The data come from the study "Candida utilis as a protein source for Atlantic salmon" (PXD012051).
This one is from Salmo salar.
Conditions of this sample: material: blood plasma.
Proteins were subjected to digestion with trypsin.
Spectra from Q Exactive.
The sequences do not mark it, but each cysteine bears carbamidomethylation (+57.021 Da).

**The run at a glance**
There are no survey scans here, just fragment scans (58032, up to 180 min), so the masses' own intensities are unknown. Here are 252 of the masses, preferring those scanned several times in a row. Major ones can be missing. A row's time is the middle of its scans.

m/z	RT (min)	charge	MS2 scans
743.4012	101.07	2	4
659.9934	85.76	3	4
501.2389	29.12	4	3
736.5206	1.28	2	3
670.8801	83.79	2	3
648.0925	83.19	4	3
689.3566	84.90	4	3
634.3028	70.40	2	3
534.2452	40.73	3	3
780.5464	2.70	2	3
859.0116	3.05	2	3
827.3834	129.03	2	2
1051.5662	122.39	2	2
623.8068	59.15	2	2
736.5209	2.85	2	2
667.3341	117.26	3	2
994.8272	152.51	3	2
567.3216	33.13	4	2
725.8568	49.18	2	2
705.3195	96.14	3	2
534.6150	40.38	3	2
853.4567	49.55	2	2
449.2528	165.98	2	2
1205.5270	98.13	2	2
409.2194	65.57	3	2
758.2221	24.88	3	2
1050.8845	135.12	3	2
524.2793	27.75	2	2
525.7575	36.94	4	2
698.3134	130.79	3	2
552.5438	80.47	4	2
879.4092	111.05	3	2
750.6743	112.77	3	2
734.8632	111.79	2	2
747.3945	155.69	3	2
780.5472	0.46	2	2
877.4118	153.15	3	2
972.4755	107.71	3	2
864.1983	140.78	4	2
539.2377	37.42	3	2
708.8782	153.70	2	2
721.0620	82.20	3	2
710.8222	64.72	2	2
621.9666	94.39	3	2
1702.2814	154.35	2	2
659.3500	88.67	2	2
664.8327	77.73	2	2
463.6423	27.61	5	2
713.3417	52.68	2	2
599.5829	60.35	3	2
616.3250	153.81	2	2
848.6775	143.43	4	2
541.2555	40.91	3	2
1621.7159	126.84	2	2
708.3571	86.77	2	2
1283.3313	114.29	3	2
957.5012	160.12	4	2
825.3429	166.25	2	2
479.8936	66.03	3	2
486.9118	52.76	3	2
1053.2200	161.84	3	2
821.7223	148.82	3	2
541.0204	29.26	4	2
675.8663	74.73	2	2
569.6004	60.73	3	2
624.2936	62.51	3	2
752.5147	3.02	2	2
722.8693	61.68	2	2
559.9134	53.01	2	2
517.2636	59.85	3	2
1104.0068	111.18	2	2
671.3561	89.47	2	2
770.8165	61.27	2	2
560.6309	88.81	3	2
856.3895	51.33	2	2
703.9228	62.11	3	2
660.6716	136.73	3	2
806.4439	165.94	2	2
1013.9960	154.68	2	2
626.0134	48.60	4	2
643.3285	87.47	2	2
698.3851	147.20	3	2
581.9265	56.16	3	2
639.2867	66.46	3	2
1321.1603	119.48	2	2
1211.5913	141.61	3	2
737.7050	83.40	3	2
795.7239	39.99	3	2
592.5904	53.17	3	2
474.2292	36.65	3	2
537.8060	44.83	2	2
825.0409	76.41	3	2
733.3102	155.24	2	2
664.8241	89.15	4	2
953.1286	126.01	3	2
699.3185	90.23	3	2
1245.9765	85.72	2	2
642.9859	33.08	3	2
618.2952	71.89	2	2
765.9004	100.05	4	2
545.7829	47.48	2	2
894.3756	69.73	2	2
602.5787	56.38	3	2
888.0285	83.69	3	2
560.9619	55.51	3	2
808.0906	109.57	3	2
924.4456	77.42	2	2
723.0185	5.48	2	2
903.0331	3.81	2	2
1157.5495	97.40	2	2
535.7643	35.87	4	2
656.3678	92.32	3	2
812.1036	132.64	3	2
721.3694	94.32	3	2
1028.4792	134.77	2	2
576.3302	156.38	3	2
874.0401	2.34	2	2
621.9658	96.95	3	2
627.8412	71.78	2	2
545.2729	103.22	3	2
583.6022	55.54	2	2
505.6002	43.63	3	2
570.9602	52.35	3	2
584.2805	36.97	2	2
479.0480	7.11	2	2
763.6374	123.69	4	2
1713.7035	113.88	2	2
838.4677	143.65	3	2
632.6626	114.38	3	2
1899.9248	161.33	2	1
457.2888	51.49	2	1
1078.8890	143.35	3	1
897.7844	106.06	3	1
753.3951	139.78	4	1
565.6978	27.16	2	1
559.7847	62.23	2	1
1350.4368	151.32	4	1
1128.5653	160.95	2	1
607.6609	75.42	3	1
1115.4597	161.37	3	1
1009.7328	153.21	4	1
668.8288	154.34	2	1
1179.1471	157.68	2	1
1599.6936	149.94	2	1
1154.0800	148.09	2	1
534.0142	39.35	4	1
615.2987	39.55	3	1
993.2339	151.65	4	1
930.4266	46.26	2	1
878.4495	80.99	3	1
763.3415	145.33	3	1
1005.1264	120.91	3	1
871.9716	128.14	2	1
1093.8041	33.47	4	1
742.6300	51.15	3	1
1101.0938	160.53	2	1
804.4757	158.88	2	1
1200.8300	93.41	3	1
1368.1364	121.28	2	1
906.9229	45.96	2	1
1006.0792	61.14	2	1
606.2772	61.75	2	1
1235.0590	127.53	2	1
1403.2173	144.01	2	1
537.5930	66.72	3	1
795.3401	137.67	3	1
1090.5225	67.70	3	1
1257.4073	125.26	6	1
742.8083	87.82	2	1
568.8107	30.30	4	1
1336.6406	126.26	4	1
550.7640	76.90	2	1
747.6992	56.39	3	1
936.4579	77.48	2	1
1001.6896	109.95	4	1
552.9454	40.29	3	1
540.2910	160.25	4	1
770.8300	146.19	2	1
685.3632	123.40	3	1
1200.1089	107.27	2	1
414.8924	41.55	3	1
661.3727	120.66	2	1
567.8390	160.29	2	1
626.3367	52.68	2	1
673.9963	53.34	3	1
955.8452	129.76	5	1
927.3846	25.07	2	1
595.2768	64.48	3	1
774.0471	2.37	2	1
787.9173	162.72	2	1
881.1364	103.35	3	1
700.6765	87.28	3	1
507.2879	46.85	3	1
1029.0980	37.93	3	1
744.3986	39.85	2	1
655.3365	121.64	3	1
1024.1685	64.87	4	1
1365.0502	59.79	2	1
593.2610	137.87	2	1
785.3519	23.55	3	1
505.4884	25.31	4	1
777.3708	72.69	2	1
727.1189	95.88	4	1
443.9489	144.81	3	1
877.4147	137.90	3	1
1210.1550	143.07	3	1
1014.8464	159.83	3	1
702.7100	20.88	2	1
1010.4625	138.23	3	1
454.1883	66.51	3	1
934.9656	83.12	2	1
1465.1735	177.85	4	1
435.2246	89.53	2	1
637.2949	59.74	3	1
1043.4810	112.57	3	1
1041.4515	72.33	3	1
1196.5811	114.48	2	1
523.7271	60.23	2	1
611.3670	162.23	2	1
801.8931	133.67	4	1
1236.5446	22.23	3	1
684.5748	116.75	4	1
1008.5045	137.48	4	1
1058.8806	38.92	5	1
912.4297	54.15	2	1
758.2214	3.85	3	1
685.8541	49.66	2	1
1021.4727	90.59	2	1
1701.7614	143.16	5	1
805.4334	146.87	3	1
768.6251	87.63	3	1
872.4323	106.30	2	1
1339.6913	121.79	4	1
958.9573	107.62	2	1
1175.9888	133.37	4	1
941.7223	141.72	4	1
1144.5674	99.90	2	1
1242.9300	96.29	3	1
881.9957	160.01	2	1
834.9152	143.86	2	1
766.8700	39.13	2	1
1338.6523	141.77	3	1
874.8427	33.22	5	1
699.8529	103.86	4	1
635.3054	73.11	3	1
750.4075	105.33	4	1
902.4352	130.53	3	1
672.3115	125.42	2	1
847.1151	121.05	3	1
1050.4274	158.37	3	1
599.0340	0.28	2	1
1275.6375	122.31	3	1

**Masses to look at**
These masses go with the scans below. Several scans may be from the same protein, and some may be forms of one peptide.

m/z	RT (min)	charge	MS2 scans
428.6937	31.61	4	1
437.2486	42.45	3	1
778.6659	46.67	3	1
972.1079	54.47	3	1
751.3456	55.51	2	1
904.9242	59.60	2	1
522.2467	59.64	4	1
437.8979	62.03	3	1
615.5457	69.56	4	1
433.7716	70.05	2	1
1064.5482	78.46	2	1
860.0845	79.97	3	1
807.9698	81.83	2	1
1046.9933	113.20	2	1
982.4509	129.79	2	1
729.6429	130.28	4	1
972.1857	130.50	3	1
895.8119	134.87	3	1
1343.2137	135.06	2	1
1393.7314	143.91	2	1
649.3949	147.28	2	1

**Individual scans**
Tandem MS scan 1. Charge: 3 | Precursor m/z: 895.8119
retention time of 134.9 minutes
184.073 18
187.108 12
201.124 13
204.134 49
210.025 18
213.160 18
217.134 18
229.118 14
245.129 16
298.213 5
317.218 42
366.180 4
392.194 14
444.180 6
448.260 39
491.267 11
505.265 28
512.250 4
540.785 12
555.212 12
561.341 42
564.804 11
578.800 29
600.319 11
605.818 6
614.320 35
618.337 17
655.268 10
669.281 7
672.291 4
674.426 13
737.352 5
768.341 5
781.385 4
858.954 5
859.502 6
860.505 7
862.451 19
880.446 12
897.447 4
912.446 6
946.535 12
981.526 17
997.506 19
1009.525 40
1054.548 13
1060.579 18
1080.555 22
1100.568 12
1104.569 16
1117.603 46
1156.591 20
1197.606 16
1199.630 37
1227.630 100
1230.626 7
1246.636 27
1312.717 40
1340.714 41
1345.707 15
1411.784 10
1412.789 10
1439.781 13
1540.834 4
Likeliest peptide: FTVNRPFFFAIVEGNSNAILMLGK (very strong, 99%)
Interpreted peaks: 1227.630 [b10] | 204.134 [y2] | 1117.603 [y11] | 561.341 [y5] | 317.218 [y3] | 1340.714 [b11] | 1009.525 [b8] | 1312.717 [a11] | 448.260 [y4] | 1199.630 [a10] | 614.320 [b10++] | 578.800 [b9++] | 505.265 [b8++] | 1246.636 [y12] | 1156.591 [b9] | 997.506 [b18-H2O++] | 862.451 [b7] | 1060.579 [y10] | 217.134 [PF-CO internal] | 213.160 [IV internal] | 981.526 [a8] | 618.337 [b5] | 245.129 [PF internal] | 1345.707 [y13] | 229.118 [VE internal] | 392.194 [PFF internal] | 201.124 [TV internal] | 674.426 [y6] | 1439.781 [b12] | 946.535 [y9] | 187.108 [y2-NH3] | 1100.568 [y11-NH3] | 600.319 [b5-H2O] | 1412.789 [a12 isotope] | 1411.784 [a12] | 859.502 [y8] | 298.213 [AIL internal] | 366.180 [FFA internal]

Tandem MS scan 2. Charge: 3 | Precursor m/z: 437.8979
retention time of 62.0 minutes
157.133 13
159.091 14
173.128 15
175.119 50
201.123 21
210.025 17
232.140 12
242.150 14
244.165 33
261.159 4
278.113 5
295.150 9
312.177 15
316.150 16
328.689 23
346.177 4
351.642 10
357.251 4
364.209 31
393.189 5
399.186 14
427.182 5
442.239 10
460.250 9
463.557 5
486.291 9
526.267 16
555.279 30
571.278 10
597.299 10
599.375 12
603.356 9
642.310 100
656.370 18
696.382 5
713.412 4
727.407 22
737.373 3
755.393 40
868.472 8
Likeliest peptide: LQSDIISGWHR (very strong, 99%)
Interpreted peaks: 642.310 [y5] | 175.119 [y1] | 755.393 [y6] | 555.279 [y4] | 201.123 [IS internal] | 316.150 [SDI internal] | 173.128 [IS-CO internal] | 312.177 [y2] | 242.150 [b2] | 159.091 [immonium W] | 295.150 [y2-NH3] | 868.472 [y7] | 427.182 [b4-NH3]

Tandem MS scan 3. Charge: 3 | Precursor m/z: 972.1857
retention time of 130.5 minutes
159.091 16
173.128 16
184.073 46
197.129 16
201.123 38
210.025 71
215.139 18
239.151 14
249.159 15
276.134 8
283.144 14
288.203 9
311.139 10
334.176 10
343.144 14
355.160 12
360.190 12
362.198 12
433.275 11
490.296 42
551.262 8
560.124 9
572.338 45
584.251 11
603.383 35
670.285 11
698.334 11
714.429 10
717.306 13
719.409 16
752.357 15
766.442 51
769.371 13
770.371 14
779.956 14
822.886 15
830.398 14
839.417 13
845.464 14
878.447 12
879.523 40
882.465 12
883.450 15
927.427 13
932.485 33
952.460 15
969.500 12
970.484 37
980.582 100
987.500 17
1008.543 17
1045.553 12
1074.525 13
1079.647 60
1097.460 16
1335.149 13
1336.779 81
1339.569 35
Likeliest peptide: QKDSNTLLSPMNTFGSLVTLYLGASKK isolated at M+1 (strong, 85%); another sequence or form (very weak, 15%)
Interpreted peaks: 980.582 [y9] | 1336.779 [y13] | 1079.647 [y10] | 766.442 [y7] | 490.296 [y5] | 879.523 [y8] | 201.123 [LS internal] | 970.484 [b9-NH3] | 603.383 [y6] | 215.139 [TL internal] | 987.500 [b9] | 173.128 [LS-CO internal] | 197.129 [TL-H2O internal] | 883.450 [b8-NH3] | 343.144 [PMN internal] | 770.371 [b7-NH3] | 239.151 [b2-H2O] | 769.371 [b7-H2O] | 355.160 [b3-NH3] | 882.465 [b8-H2O] | 969.500 [b9-H2O] | 433.275 [y4] | 334.176 [YLG internal]

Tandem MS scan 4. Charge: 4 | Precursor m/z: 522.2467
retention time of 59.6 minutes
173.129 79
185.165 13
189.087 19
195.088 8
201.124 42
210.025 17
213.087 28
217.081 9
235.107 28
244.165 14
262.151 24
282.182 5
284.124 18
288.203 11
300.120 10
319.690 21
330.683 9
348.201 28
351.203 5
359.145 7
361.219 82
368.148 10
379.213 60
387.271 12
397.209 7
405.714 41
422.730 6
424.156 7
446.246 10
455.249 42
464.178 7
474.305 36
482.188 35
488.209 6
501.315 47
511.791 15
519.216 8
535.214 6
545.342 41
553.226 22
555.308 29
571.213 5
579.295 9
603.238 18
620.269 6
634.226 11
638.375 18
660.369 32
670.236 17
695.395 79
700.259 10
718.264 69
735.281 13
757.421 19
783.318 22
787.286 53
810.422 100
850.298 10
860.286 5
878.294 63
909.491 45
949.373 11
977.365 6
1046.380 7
Likeliest peptide: DTDRDDCVSLVDGHNVLR (very strong, 99%)
Interpreted peaks: 810.422 [y7] | 173.129 [SL-CO internal] | 695.395 [y6] | 718.264 [b6] | 878.294 [b7] | 501.315 [y4] | 909.491 [y8] | 455.249 [y8++] | 201.124 [SL internal] | 405.714 [y7++] | 555.308 [y10++] | 348.201 [y6++] | 319.690 [y5++] | 189.087 [a2] | 603.238 [b5] | 638.375 [y5] | 511.791 [y9++] | 387.271 [y3] | 288.203 [y2] | 949.373 [a8] | 700.259 [b6-H2O] | 446.246 [y8-H2O++] | 850.298 [a7] | 217.081 [b2] | 195.088 [GH internal] | 424.156 [DGHN internal] | 1046.380 [b9-H2O] | 488.209 [b4] | 977.365 [b8] | 860.286 [b7-H2O]

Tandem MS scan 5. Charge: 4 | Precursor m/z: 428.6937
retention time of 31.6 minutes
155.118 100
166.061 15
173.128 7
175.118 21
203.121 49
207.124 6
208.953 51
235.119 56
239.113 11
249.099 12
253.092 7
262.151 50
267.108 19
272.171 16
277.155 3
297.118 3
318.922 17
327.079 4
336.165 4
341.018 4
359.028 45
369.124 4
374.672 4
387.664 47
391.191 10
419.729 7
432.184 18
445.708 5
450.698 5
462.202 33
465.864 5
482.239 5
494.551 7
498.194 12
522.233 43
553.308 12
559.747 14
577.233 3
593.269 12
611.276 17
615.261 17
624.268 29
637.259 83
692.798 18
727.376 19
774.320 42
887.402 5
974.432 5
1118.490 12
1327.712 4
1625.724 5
Likeliest peptide: VMPHEGSSLHDMESR (very strong, 99%)
Interpreted peaks: 637.259 [y5] | 235.119 [PH internal] | 262.151 [y2] | 203.121 [a2] | 387.664 [y6++] | 522.233 [y4] | 774.320 [y6] | 462.202 [y12+++] | 624.268 [y11++] | 175.118 [y1] | 267.108 [HE internal] | 692.798 [y12++] | 615.261 [y11-H2O++] | 559.747 [y10++] | 1118.490 [y10] | 249.099 [HE-H2O internal] | 239.113 [HE-CO internal] | 391.191 [y3] | 494.551 [y13+++] | 253.092 [HD internal] | 207.124 [PH-CO internal] | 974.432 [y8] | 887.402 [y7]

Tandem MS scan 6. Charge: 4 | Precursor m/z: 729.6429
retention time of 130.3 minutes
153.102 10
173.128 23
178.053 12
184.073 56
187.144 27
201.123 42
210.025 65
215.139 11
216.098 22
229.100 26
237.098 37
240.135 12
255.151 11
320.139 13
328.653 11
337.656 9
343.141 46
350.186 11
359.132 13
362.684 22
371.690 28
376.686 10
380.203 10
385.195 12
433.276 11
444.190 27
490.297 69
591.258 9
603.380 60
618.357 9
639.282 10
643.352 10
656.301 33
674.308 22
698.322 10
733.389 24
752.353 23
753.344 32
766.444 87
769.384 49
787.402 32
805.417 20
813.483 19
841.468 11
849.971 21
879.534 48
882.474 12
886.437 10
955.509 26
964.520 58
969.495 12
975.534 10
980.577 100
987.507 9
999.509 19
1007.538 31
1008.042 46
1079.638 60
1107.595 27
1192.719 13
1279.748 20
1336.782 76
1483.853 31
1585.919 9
Likeliest peptide: QKDSNTLLSPMNTFGSLVTLYLGASKK isolated at M+2 (very strong, 98%)
Interpreted peaks: 980.577 [y9] | 766.444 [y7] | 1336.782 [y13] | 490.297 [y5] | 1079.638 [y10] | 603.380 [y6] | 769.384 [b7-H2O] | 879.534 [y8] | 343.141 [PMN internal] | 1008.042 [y19++ isotope] | 201.123 [LS internal] | 656.301 [b6-H2O] | 787.402 [b7] | 1007.538 [y19++] | 1483.853 [y14] | 444.190 [PMNT internal] | 187.144 [TL-CO internal] | 229.100 [PM internal] | 955.509 [y18-NH3++] | 173.128 [LS-CO internal] | 216.098 [NT internal] | 674.308 [b6] | 849.971 [y16++] | 1279.748 [y12] | 1192.719 [y11] | 240.135 [b2-NH3] | 385.195 [b7-H2O++] | 969.495 [b9-H2O] | 882.474 [b8-H2O] | 433.276 [y4] | 841.468 [y16-NH3++] | 328.653 [b6-H2O++] | 215.139 [TL internal] | 591.258 [PMNTF internal] | 337.656 [b6++] | 987.507 [b9]

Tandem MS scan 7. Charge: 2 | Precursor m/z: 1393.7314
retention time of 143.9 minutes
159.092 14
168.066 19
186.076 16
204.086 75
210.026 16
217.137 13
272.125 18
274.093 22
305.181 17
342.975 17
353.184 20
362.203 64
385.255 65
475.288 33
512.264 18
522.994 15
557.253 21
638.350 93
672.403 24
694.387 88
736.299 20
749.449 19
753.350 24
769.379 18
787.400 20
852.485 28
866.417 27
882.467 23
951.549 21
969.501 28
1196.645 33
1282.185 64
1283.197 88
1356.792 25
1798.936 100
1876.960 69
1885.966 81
Likeliest peptide: QKDSNTLLSPMNTFGSLVTLYLGASK isolated at M+1 (strong, 90%)
Interpreted peaks: 1798.936 [y17] | 638.350 [y6] | 1885.966 [y18] | 362.203 [y4] | 475.288 [y5] | 969.501 [b9-H2O] | 852.485 [y8] | 882.467 [b8-H2O] | 951.549 [y9] | 787.400 [b7] | 769.379 [b7-H2O] | 305.181 [y3]

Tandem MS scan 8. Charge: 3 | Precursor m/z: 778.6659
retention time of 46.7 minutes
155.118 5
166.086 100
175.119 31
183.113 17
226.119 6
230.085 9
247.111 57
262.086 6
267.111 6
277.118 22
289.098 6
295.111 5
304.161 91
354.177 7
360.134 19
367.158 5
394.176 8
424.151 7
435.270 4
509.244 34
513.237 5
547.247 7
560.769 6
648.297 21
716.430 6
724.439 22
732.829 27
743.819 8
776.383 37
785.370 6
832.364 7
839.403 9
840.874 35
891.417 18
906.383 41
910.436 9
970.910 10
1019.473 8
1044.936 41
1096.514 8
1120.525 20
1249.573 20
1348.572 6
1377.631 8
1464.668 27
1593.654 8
Likeliest peptide: VM(ox)FEMSESGAETQDKTQDER (very strong, 99%)
Interpreted peaks: 304.161 [y2] | 247.111 [b2] | 906.383 [y16++] | 776.383 [y6] | 840.874 [y15++] | 175.119 [y1] | 732.829 [y13++] | 1464.668 [y13] | 277.118 [FE internal] | 648.297 [y5] | 1249.573 [y10] | 1120.525 [y9] | 891.417 [y7] | 183.113 [b2-CH4SO] | 970.910 [y17++] | 1377.631 [y12] | 1019.473 [y8] | 394.176 [b3] | 424.151 [M(ox)FE internal] | 832.364 [y15-NH3++] | 547.247 [y4] | 560.769 [y9++] | 295.111 [M(ox)F internal]

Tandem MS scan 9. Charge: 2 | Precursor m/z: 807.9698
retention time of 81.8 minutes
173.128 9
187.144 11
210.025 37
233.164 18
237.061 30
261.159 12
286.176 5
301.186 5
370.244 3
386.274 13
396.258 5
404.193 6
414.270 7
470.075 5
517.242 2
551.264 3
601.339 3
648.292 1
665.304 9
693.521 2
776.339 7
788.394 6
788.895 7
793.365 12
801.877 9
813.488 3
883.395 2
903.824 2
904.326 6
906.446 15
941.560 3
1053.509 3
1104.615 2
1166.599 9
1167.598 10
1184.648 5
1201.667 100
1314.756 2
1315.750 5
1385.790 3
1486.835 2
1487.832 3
Likeliest peptide: KTAIPYQQLLGLNR (very strong, 99%)
Interpreted peaks: 1201.667 [y10] | 386.274 [a4] | 414.270 [b4] | 286.176 [TAI internal] | 1184.648 [y10-NH3] | 301.186 [b3] | 396.258 [b4-H2O] | 601.339 [y10++] | 1385.790 [y12] | 941.560 [y8] | 1487.832 [y13 isotope] | 813.488 [y7] | 1486.835 [y13] | 1314.756 [y11] | 517.242 [PYQQ internal] | 1104.615 [y9]

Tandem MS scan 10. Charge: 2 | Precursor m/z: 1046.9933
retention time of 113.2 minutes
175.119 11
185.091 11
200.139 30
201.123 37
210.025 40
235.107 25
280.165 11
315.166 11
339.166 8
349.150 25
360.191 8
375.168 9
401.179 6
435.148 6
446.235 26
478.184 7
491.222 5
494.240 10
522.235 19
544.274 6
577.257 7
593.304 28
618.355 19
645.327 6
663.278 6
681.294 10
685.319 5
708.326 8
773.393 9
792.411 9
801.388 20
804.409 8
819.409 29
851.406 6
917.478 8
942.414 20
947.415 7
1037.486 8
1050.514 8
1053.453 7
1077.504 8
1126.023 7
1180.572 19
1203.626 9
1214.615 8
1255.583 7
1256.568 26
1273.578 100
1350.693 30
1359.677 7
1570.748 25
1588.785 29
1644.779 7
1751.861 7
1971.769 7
Likeliest peptide: KMDFPSIPFSSFDFNQGK isolated at M+1 (strong, 90%)
Interpreted peaks: 1273.578 [y11] | 201.123 [SI internal] | 819.409 [b7] | 593.304 [y5] | 446.235 [y4] | 1256.568 [y11-NH3] | 1570.748 [y14] | 235.107 [FS internal] | 942.414 [y8] | 801.388 [b7-H2O] | 522.235 [b4] | 315.166 [y3-NH3] | 185.091 [PS internal] | 494.240 [a4] | 375.168 [b3] | 1037.486 [parent-H2O++] | 708.326 [y6] | 1255.583 [y11-H2O] | 685.319 [y12-NH3++]

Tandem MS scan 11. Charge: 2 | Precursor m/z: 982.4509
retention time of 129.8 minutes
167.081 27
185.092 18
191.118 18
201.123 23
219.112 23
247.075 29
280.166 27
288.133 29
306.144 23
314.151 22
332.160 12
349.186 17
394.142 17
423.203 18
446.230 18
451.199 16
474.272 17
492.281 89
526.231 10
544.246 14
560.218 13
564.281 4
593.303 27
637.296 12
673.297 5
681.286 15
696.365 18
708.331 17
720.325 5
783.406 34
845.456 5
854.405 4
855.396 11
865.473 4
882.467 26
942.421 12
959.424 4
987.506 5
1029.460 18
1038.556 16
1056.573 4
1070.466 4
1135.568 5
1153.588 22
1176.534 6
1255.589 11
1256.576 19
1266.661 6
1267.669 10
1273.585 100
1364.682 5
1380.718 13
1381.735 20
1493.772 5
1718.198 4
Likeliest peptide: MDFPSIPFSSFDFNQGK (very strong, 99%)
Interpreted peaks: 1273.585 [y11] | 247.075 [b2] | 593.303 [y5] | 314.151 [FPS-H2O internal] | 1256.576 [b11] | 446.230 [y4] | 1029.460 [y9] | 394.142 [b3] | 708.331 [y6] | 681.286 [PFSSFD internal] | 560.218 [b5-H2O] | 637.296 [y11++] | 942.421 [y8] | 332.160 [FPS internal] | 1255.589 [y11-H2O] | 855.396 [y7] | 1176.534 [y10] | 673.297 [b6-H2O]
Probably mixed in: AFSYINLDGVVSGFPTFK, charge 2, m/z 981.50; its peaks: 219.112 [b2] | 306.144 [b3] | 492.281 [y4] | 783.406 [y7] | 882.467 [y8] | 1038.556 [y10] | 1153.588 [y11] | 1380.718 [y13]

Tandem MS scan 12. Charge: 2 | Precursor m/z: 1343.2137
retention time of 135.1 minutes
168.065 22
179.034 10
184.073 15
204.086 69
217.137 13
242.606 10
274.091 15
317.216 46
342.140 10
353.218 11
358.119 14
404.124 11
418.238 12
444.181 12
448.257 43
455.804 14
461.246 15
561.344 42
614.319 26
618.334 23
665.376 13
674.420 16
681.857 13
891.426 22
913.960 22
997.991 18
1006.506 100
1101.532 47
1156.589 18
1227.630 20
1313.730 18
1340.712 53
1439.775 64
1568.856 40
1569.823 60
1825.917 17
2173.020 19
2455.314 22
Same neutral mass as scan 1, in a different charge state and at about the same time. The peaks in common include that scan's b9, b10, b11, b12, y3, y4, y5 and y6.
Likeliest peptide: FTVNRPFFFAIVEGNSNAILMLGK (strong, 90%)
Interpreted peaks: 1006.506 [b18++] | 1439.775 [b12] | 1340.712 [b11] | 317.216 [y3] | 448.257 [y4] | 561.344 [y5] | 618.334 [b5] | 913.960 [b16++] | 1227.630 [b10] | 997.991 [b18-NH3++] | 1156.589 [b9] | 674.420 [y6]

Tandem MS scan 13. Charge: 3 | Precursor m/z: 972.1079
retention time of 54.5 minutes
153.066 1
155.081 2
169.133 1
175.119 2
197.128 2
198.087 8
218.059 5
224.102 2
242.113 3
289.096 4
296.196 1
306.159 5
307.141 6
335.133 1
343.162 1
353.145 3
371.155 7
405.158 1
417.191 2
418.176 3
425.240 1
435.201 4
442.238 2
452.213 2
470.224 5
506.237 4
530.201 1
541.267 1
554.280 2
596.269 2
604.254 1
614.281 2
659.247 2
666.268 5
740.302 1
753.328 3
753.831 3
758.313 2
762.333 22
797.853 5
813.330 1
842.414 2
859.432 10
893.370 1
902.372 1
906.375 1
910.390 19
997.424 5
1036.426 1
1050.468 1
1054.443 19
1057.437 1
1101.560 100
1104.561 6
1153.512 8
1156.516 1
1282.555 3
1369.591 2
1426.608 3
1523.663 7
Likeliest peptide: M(ox)EDEIAALVVDNGSGMCKAGFAGDDAPR isolated at M+2 (very weak, 20%); PYHFSSDDCGMSFATSREQRLHQR isolated at M+2 (very weak, 5%); another sequence or form (moderate, 75%)
Different peptides fit this precursor.
Interpreted peaks (best match): 1104.561 [y11] | 1369.591 [b27++] | 175.119 [y1] | 758.313 [b7-H2O]

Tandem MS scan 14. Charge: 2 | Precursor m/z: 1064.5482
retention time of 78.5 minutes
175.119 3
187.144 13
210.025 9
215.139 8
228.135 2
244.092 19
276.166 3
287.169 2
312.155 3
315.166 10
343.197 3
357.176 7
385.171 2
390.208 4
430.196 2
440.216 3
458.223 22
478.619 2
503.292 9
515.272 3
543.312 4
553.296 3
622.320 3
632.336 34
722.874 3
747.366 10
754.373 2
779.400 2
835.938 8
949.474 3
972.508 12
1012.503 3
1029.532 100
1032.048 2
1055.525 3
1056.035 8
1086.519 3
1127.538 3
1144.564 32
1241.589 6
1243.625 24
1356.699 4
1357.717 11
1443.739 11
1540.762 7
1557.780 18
Likeliest peptide: TLQDINSLVDGPKDEINTR (very strong, 99%)
Interpreted peaks: 1029.532 [y9] | 632.336 [y5] | 1144.564 [y10] | 1243.625 [y11] | 458.223 [b4] | 244.092 [QD internal] | 1557.780 [y14] | 187.144 [a2] | 972.508 [y8] | 1443.739 [y13] | 747.366 [y6] | 315.166 [INS internal] | 503.292 [y4] | 1056.035 [parent-NH3++] | 215.139 [b2] | 835.938 [y15++] | 357.176 [LQD internal] | 1540.762 [y14-NH3] | 1356.699 [y12] | 390.208 [y3] | 440.216 [b4-H2O] | 1012.503 [y9-NH3] | 553.296 [b5-H2O] | 622.320 [y11++] | 343.197 [b3] | 515.272 [y9++] | 1127.538 [y10-NH3] | 175.119 [y1] | 276.166 [y2] | 754.373 [b7-H2O] | 228.135 [IN internal] | 779.400 [y14++] | 430.196 [DINS internal]

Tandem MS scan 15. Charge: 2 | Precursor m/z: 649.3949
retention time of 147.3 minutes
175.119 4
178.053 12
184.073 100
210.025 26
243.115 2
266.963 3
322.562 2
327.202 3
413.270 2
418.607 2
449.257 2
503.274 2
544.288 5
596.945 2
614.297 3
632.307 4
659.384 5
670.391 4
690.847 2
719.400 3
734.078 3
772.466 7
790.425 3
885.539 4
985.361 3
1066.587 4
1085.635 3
Likeliest peptide: VLAELLNSLGLR (strong, 90%)
Interpreted peaks: 772.466 [y7] | 659.384 [y6] | 885.539 [y8] | 175.119 [y1] | 1085.635 [y10]

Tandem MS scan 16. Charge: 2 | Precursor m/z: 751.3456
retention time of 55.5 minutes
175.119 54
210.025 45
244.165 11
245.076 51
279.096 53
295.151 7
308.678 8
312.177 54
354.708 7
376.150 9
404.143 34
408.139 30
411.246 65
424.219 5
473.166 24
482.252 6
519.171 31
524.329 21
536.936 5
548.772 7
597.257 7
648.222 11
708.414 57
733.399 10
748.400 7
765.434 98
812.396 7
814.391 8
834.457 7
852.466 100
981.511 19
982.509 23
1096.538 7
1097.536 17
Likeliest peptide: DEYEEAGPSIVHR (strong, 90%)
Interpreted peaks: 765.434 [y7] | 411.246 [y3] | 708.414 [y6] | 175.119 [y1] | 312.177 [y2] | 245.076 [b2] | 519.171 [b4-H2O] | 408.139 [b3] | 524.329 [y4] | 295.151 [y2-NH3] | 354.708 [y6++]

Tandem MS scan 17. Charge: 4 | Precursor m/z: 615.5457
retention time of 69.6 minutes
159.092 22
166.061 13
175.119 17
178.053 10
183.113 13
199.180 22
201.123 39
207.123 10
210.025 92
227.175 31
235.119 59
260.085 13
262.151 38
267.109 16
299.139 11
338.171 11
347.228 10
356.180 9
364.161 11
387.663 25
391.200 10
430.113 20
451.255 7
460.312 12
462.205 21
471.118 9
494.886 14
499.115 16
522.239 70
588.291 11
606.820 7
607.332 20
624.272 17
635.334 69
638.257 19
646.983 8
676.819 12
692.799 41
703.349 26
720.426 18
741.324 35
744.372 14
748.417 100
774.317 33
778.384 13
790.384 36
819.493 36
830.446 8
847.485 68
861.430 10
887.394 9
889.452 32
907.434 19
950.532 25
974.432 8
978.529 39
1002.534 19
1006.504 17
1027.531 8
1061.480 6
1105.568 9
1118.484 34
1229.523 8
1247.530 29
Against scan 5, this peptide measures about 747.41 Da heavier. Shared peaks include that scan's y6, y6++, y7, y8, y10, y11++, y12++ and y12+++.
Likeliest peptide: RAYMLLVMPHEGSSLHDMESR (very strong, 99%)
Interpreted peaks: 748.417 [b6] | 522.239 [b4] | 635.334 [b5] | 847.485 [b7] | 235.119 [PH internal] | 692.799 [y12++] | 201.123 [SL internal] | 978.529 [b8] | 262.151 [y2] | 819.493 [a7] | 741.324 [y13++] | 1118.484 [y10] | 774.317 [y6] | 227.175 [LL internal] | 1247.530 [y11] | 387.663 [y6++] | 950.532 [a8] | 199.180 [LL-CO internal] | 462.205 [y12+++] | 720.426 [a6] | 624.272 [y11++] | 175.119 [y1] | 267.109 [HE internal] | 183.113 [SL-H2O internal] | 778.384 [b14-NH3++] | 364.161 [PHE internal] | 207.123 [PH-CO internal] | 391.200 [y3] | 887.394 [y7] | 1229.523 [y11-H2O] | 974.432 [y8] | 830.446 [b7-NH3] | 606.820 [b10++] | 1061.480 [y9]

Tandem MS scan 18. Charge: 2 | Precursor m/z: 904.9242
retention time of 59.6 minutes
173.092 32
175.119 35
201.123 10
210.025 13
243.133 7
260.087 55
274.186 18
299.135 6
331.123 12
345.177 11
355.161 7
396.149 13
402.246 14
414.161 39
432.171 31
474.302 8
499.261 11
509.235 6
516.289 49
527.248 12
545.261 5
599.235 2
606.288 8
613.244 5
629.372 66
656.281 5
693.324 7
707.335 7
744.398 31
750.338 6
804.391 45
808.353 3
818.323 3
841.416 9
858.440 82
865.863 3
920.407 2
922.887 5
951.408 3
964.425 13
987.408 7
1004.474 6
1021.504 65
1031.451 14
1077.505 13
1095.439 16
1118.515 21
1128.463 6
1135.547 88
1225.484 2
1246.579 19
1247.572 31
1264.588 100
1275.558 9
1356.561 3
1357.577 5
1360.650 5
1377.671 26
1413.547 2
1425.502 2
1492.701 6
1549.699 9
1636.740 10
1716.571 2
Likeliest peptide: TASGDIENYNDINQVR (very strong, 99%)
Interpreted peaks: 1264.588 [y10] | 1135.547 [y9] | 858.440 [y7] | 629.372 [y5] | 1021.504 [y8] | 260.087 [SGD internal] | 516.289 [y4] | 414.161 [b5-H2O] | 175.119 [y1] | 173.092 [b2] | 432.171 [b5] | 744.398 [y6] | 1247.572 [y10-NH3] | 1377.671 [y11] | 1118.515 [y9-NH3] | 1246.579 [y10-H2O] | 274.186 [y2] | 402.246 [y3] | 331.123 [ASGD internal] | 527.248 [b6-H2O] | 499.261 [y4-NH3] | 1636.740 [y14] | 841.416 [y7-NH3] | 243.133 [IE internal] | 1492.701 [y12] | 299.135 [b4-H2O] | 1004.474 [y8-NH3] | 1360.650 [y11-NH3] | 656.281 [b7-H2O] | 951.408 [b9]

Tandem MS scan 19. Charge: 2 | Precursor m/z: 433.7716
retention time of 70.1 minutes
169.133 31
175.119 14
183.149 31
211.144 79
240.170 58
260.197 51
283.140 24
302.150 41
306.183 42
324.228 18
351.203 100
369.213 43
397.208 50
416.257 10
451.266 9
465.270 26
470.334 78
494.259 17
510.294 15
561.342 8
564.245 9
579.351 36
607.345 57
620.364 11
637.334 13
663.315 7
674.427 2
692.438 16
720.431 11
Likeliest peptide: EGIPLPIK (strong, 85%); another sequence or form (very weak, 15%)
Interpreted peaks: 470.334 [y4] | 607.345 [b6] | 260.197 [y2] | 397.208 [b4] | 369.213 [a4] | 579.351 [a6] | 324.228 [IPL internal] | 692.438 [a7] | 510.294 [b5] | 720.431 [b7]

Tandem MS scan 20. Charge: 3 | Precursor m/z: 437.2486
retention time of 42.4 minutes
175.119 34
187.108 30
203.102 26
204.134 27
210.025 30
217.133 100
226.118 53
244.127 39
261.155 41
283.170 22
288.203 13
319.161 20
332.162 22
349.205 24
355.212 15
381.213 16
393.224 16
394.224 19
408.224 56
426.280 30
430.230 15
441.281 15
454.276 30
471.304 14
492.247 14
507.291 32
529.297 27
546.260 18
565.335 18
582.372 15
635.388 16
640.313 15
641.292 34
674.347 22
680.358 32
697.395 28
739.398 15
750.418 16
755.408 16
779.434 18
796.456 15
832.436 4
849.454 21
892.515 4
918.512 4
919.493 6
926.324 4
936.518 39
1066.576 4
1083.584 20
Likeliest peptide: KPFSVDKVFNK isolated at M+1 (very strong, 99%)
Interpreted peaks: 408.224 [y3] | 261.155 [y2] | 244.127 [y2-NH3] | 936.518 [y8] | 507.291 [y4] | 332.162 [PFS internal] | 674.347 [b6] | 1083.584 [y9] | 750.418 [y6] | 635.388 [y5] | 430.230 [SVDK internal] | 355.212 [b3-H2O] | 919.493 [y8-NH3] | 918.512 [y8-H2O]

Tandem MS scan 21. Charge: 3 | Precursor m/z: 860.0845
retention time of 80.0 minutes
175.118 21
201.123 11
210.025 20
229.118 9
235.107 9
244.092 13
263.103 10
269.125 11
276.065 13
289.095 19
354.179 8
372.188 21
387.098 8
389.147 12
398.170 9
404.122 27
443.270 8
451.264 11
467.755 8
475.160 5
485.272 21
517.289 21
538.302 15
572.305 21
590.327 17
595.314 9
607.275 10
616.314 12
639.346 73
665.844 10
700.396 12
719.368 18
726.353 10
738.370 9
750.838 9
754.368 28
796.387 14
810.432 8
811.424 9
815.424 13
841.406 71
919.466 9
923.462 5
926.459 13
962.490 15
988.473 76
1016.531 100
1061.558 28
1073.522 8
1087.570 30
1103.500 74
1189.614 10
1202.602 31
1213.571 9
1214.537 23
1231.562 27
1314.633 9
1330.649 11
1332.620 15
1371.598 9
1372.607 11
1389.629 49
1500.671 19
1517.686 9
Likeliest peptide: KGADLSKDFVQGTQDFSDTSYIR (very strong, 99%)
Interpreted peaks: 988.473 [y8] | 1103.500 [y9] | 639.346 [y5] | 841.406 [y7] | 1389.629 [y12] | 1061.558 [b10] | 754.368 [y6] | 1231.562 [y10] | 1214.537 [y10-NH3] | 572.305 [b6] | 485.272 [b5] | 175.118 [y1] | 372.188 [b4] | 1500.671 [y13-NH3] | 538.302 [y4] | 1332.620 [y11] | 962.490 [b9] | 815.424 [b8] | 244.092 [QD internal] | 700.396 [b7] | 1372.607 [y12-NH3] | 451.264 [y3] | 201.123 [LS internal] | 1330.649 [b13-NH3] | 1189.614 [b11] | 607.275 [y10-H2O++] | 665.844 [b13-NH3++] | 263.103 [DF internal] | 1517.686 [y13] | 235.107 [FS internal] | 229.118 [DL internal] | 1371.598 [y12-H2O] | 750.838 [y13-NH3++] | 595.314 [b11++] | 738.370 [b14++] | 354.179 [b4-H2O]

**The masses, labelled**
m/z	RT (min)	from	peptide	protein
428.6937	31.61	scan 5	VMPHEGSSLHDMESR	ANGT
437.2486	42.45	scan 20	KPFSVDKVFNK isolated at M+1	ANGT
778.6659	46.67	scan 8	VM(ox)FEMSESGAETQDKTQDER	ANGT
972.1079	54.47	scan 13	M(ox)EDEIAALVVDNGSGMCKAGFAGDDAPR isolated at M+2 (only a guess)	actb, if the peptide is right
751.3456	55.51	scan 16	DEYEEAGPSIVHR	a variant or close relative of actb
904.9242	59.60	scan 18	TASGDIENYNDINQVR	Alpha-amylase (A0ABM3EGJ1)
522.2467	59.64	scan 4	DTDRDDCVSLVDGHNVLR	ANGT
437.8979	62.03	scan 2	LQSDIISGWHR	ANGT
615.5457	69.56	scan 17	RAYMLLVMPHEGSSLHDMESR	ANGT
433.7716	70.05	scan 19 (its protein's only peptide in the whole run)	EGIPLPIK	RM11 (rests on one peptide)
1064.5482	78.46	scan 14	TLQDINSLVDGPKDEINTR	ANGT
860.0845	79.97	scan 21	KGADLSKDFVQGTQDFSDTSYIR	ANGT
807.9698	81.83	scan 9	KTAIPYQQLLGLNR	ANGT
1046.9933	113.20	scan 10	KMDFPSIPFSSFDFNQGK isolated at M+1	Alpha-amylase (A0ABM3EGJ1)
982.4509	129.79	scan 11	MDFPSIPFSSFDFNQGK	Alpha-amylase (A0ABM3EGJ1)
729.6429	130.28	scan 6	QKDSNTLLSPMNTFGSLVTLYLGASKK isolated at M+2	ANGT
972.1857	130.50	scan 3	QKDSNTLLSPMNTFGSLVTLYLGASKK isolated at M+1	ANGT
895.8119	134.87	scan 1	FTVNRPFFFAIVEGNSNAILMLGK	ANGT
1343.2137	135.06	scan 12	FTVNRPFFFAIVEGNSNAILMLGK	ANGT
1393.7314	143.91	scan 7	QKDSNTLLSPMNTFGSLVTLYLGASK isolated at M+1	ANGT
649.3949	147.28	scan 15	VLAELLNSLGLR	ANGT

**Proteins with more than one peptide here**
- Scans 1, 2, 3, 4, 5, 6, 7, 8, 9, 12, 14, 15, 17, 20 and 21: 13 peptides of Angiotensinogen (ANGT, B5X4A7). These scans cover residues 84-95, 104-180, 187-209, 313-344, 395-425 and 430-453 of its 459 residues.
- Scans 10, 11 and 18: 3 peptides of Alpha-amylase (LOC100136478, A0ABM3EGJ1). These scans cover residues 139-156 and 159-174 of its 506 residues.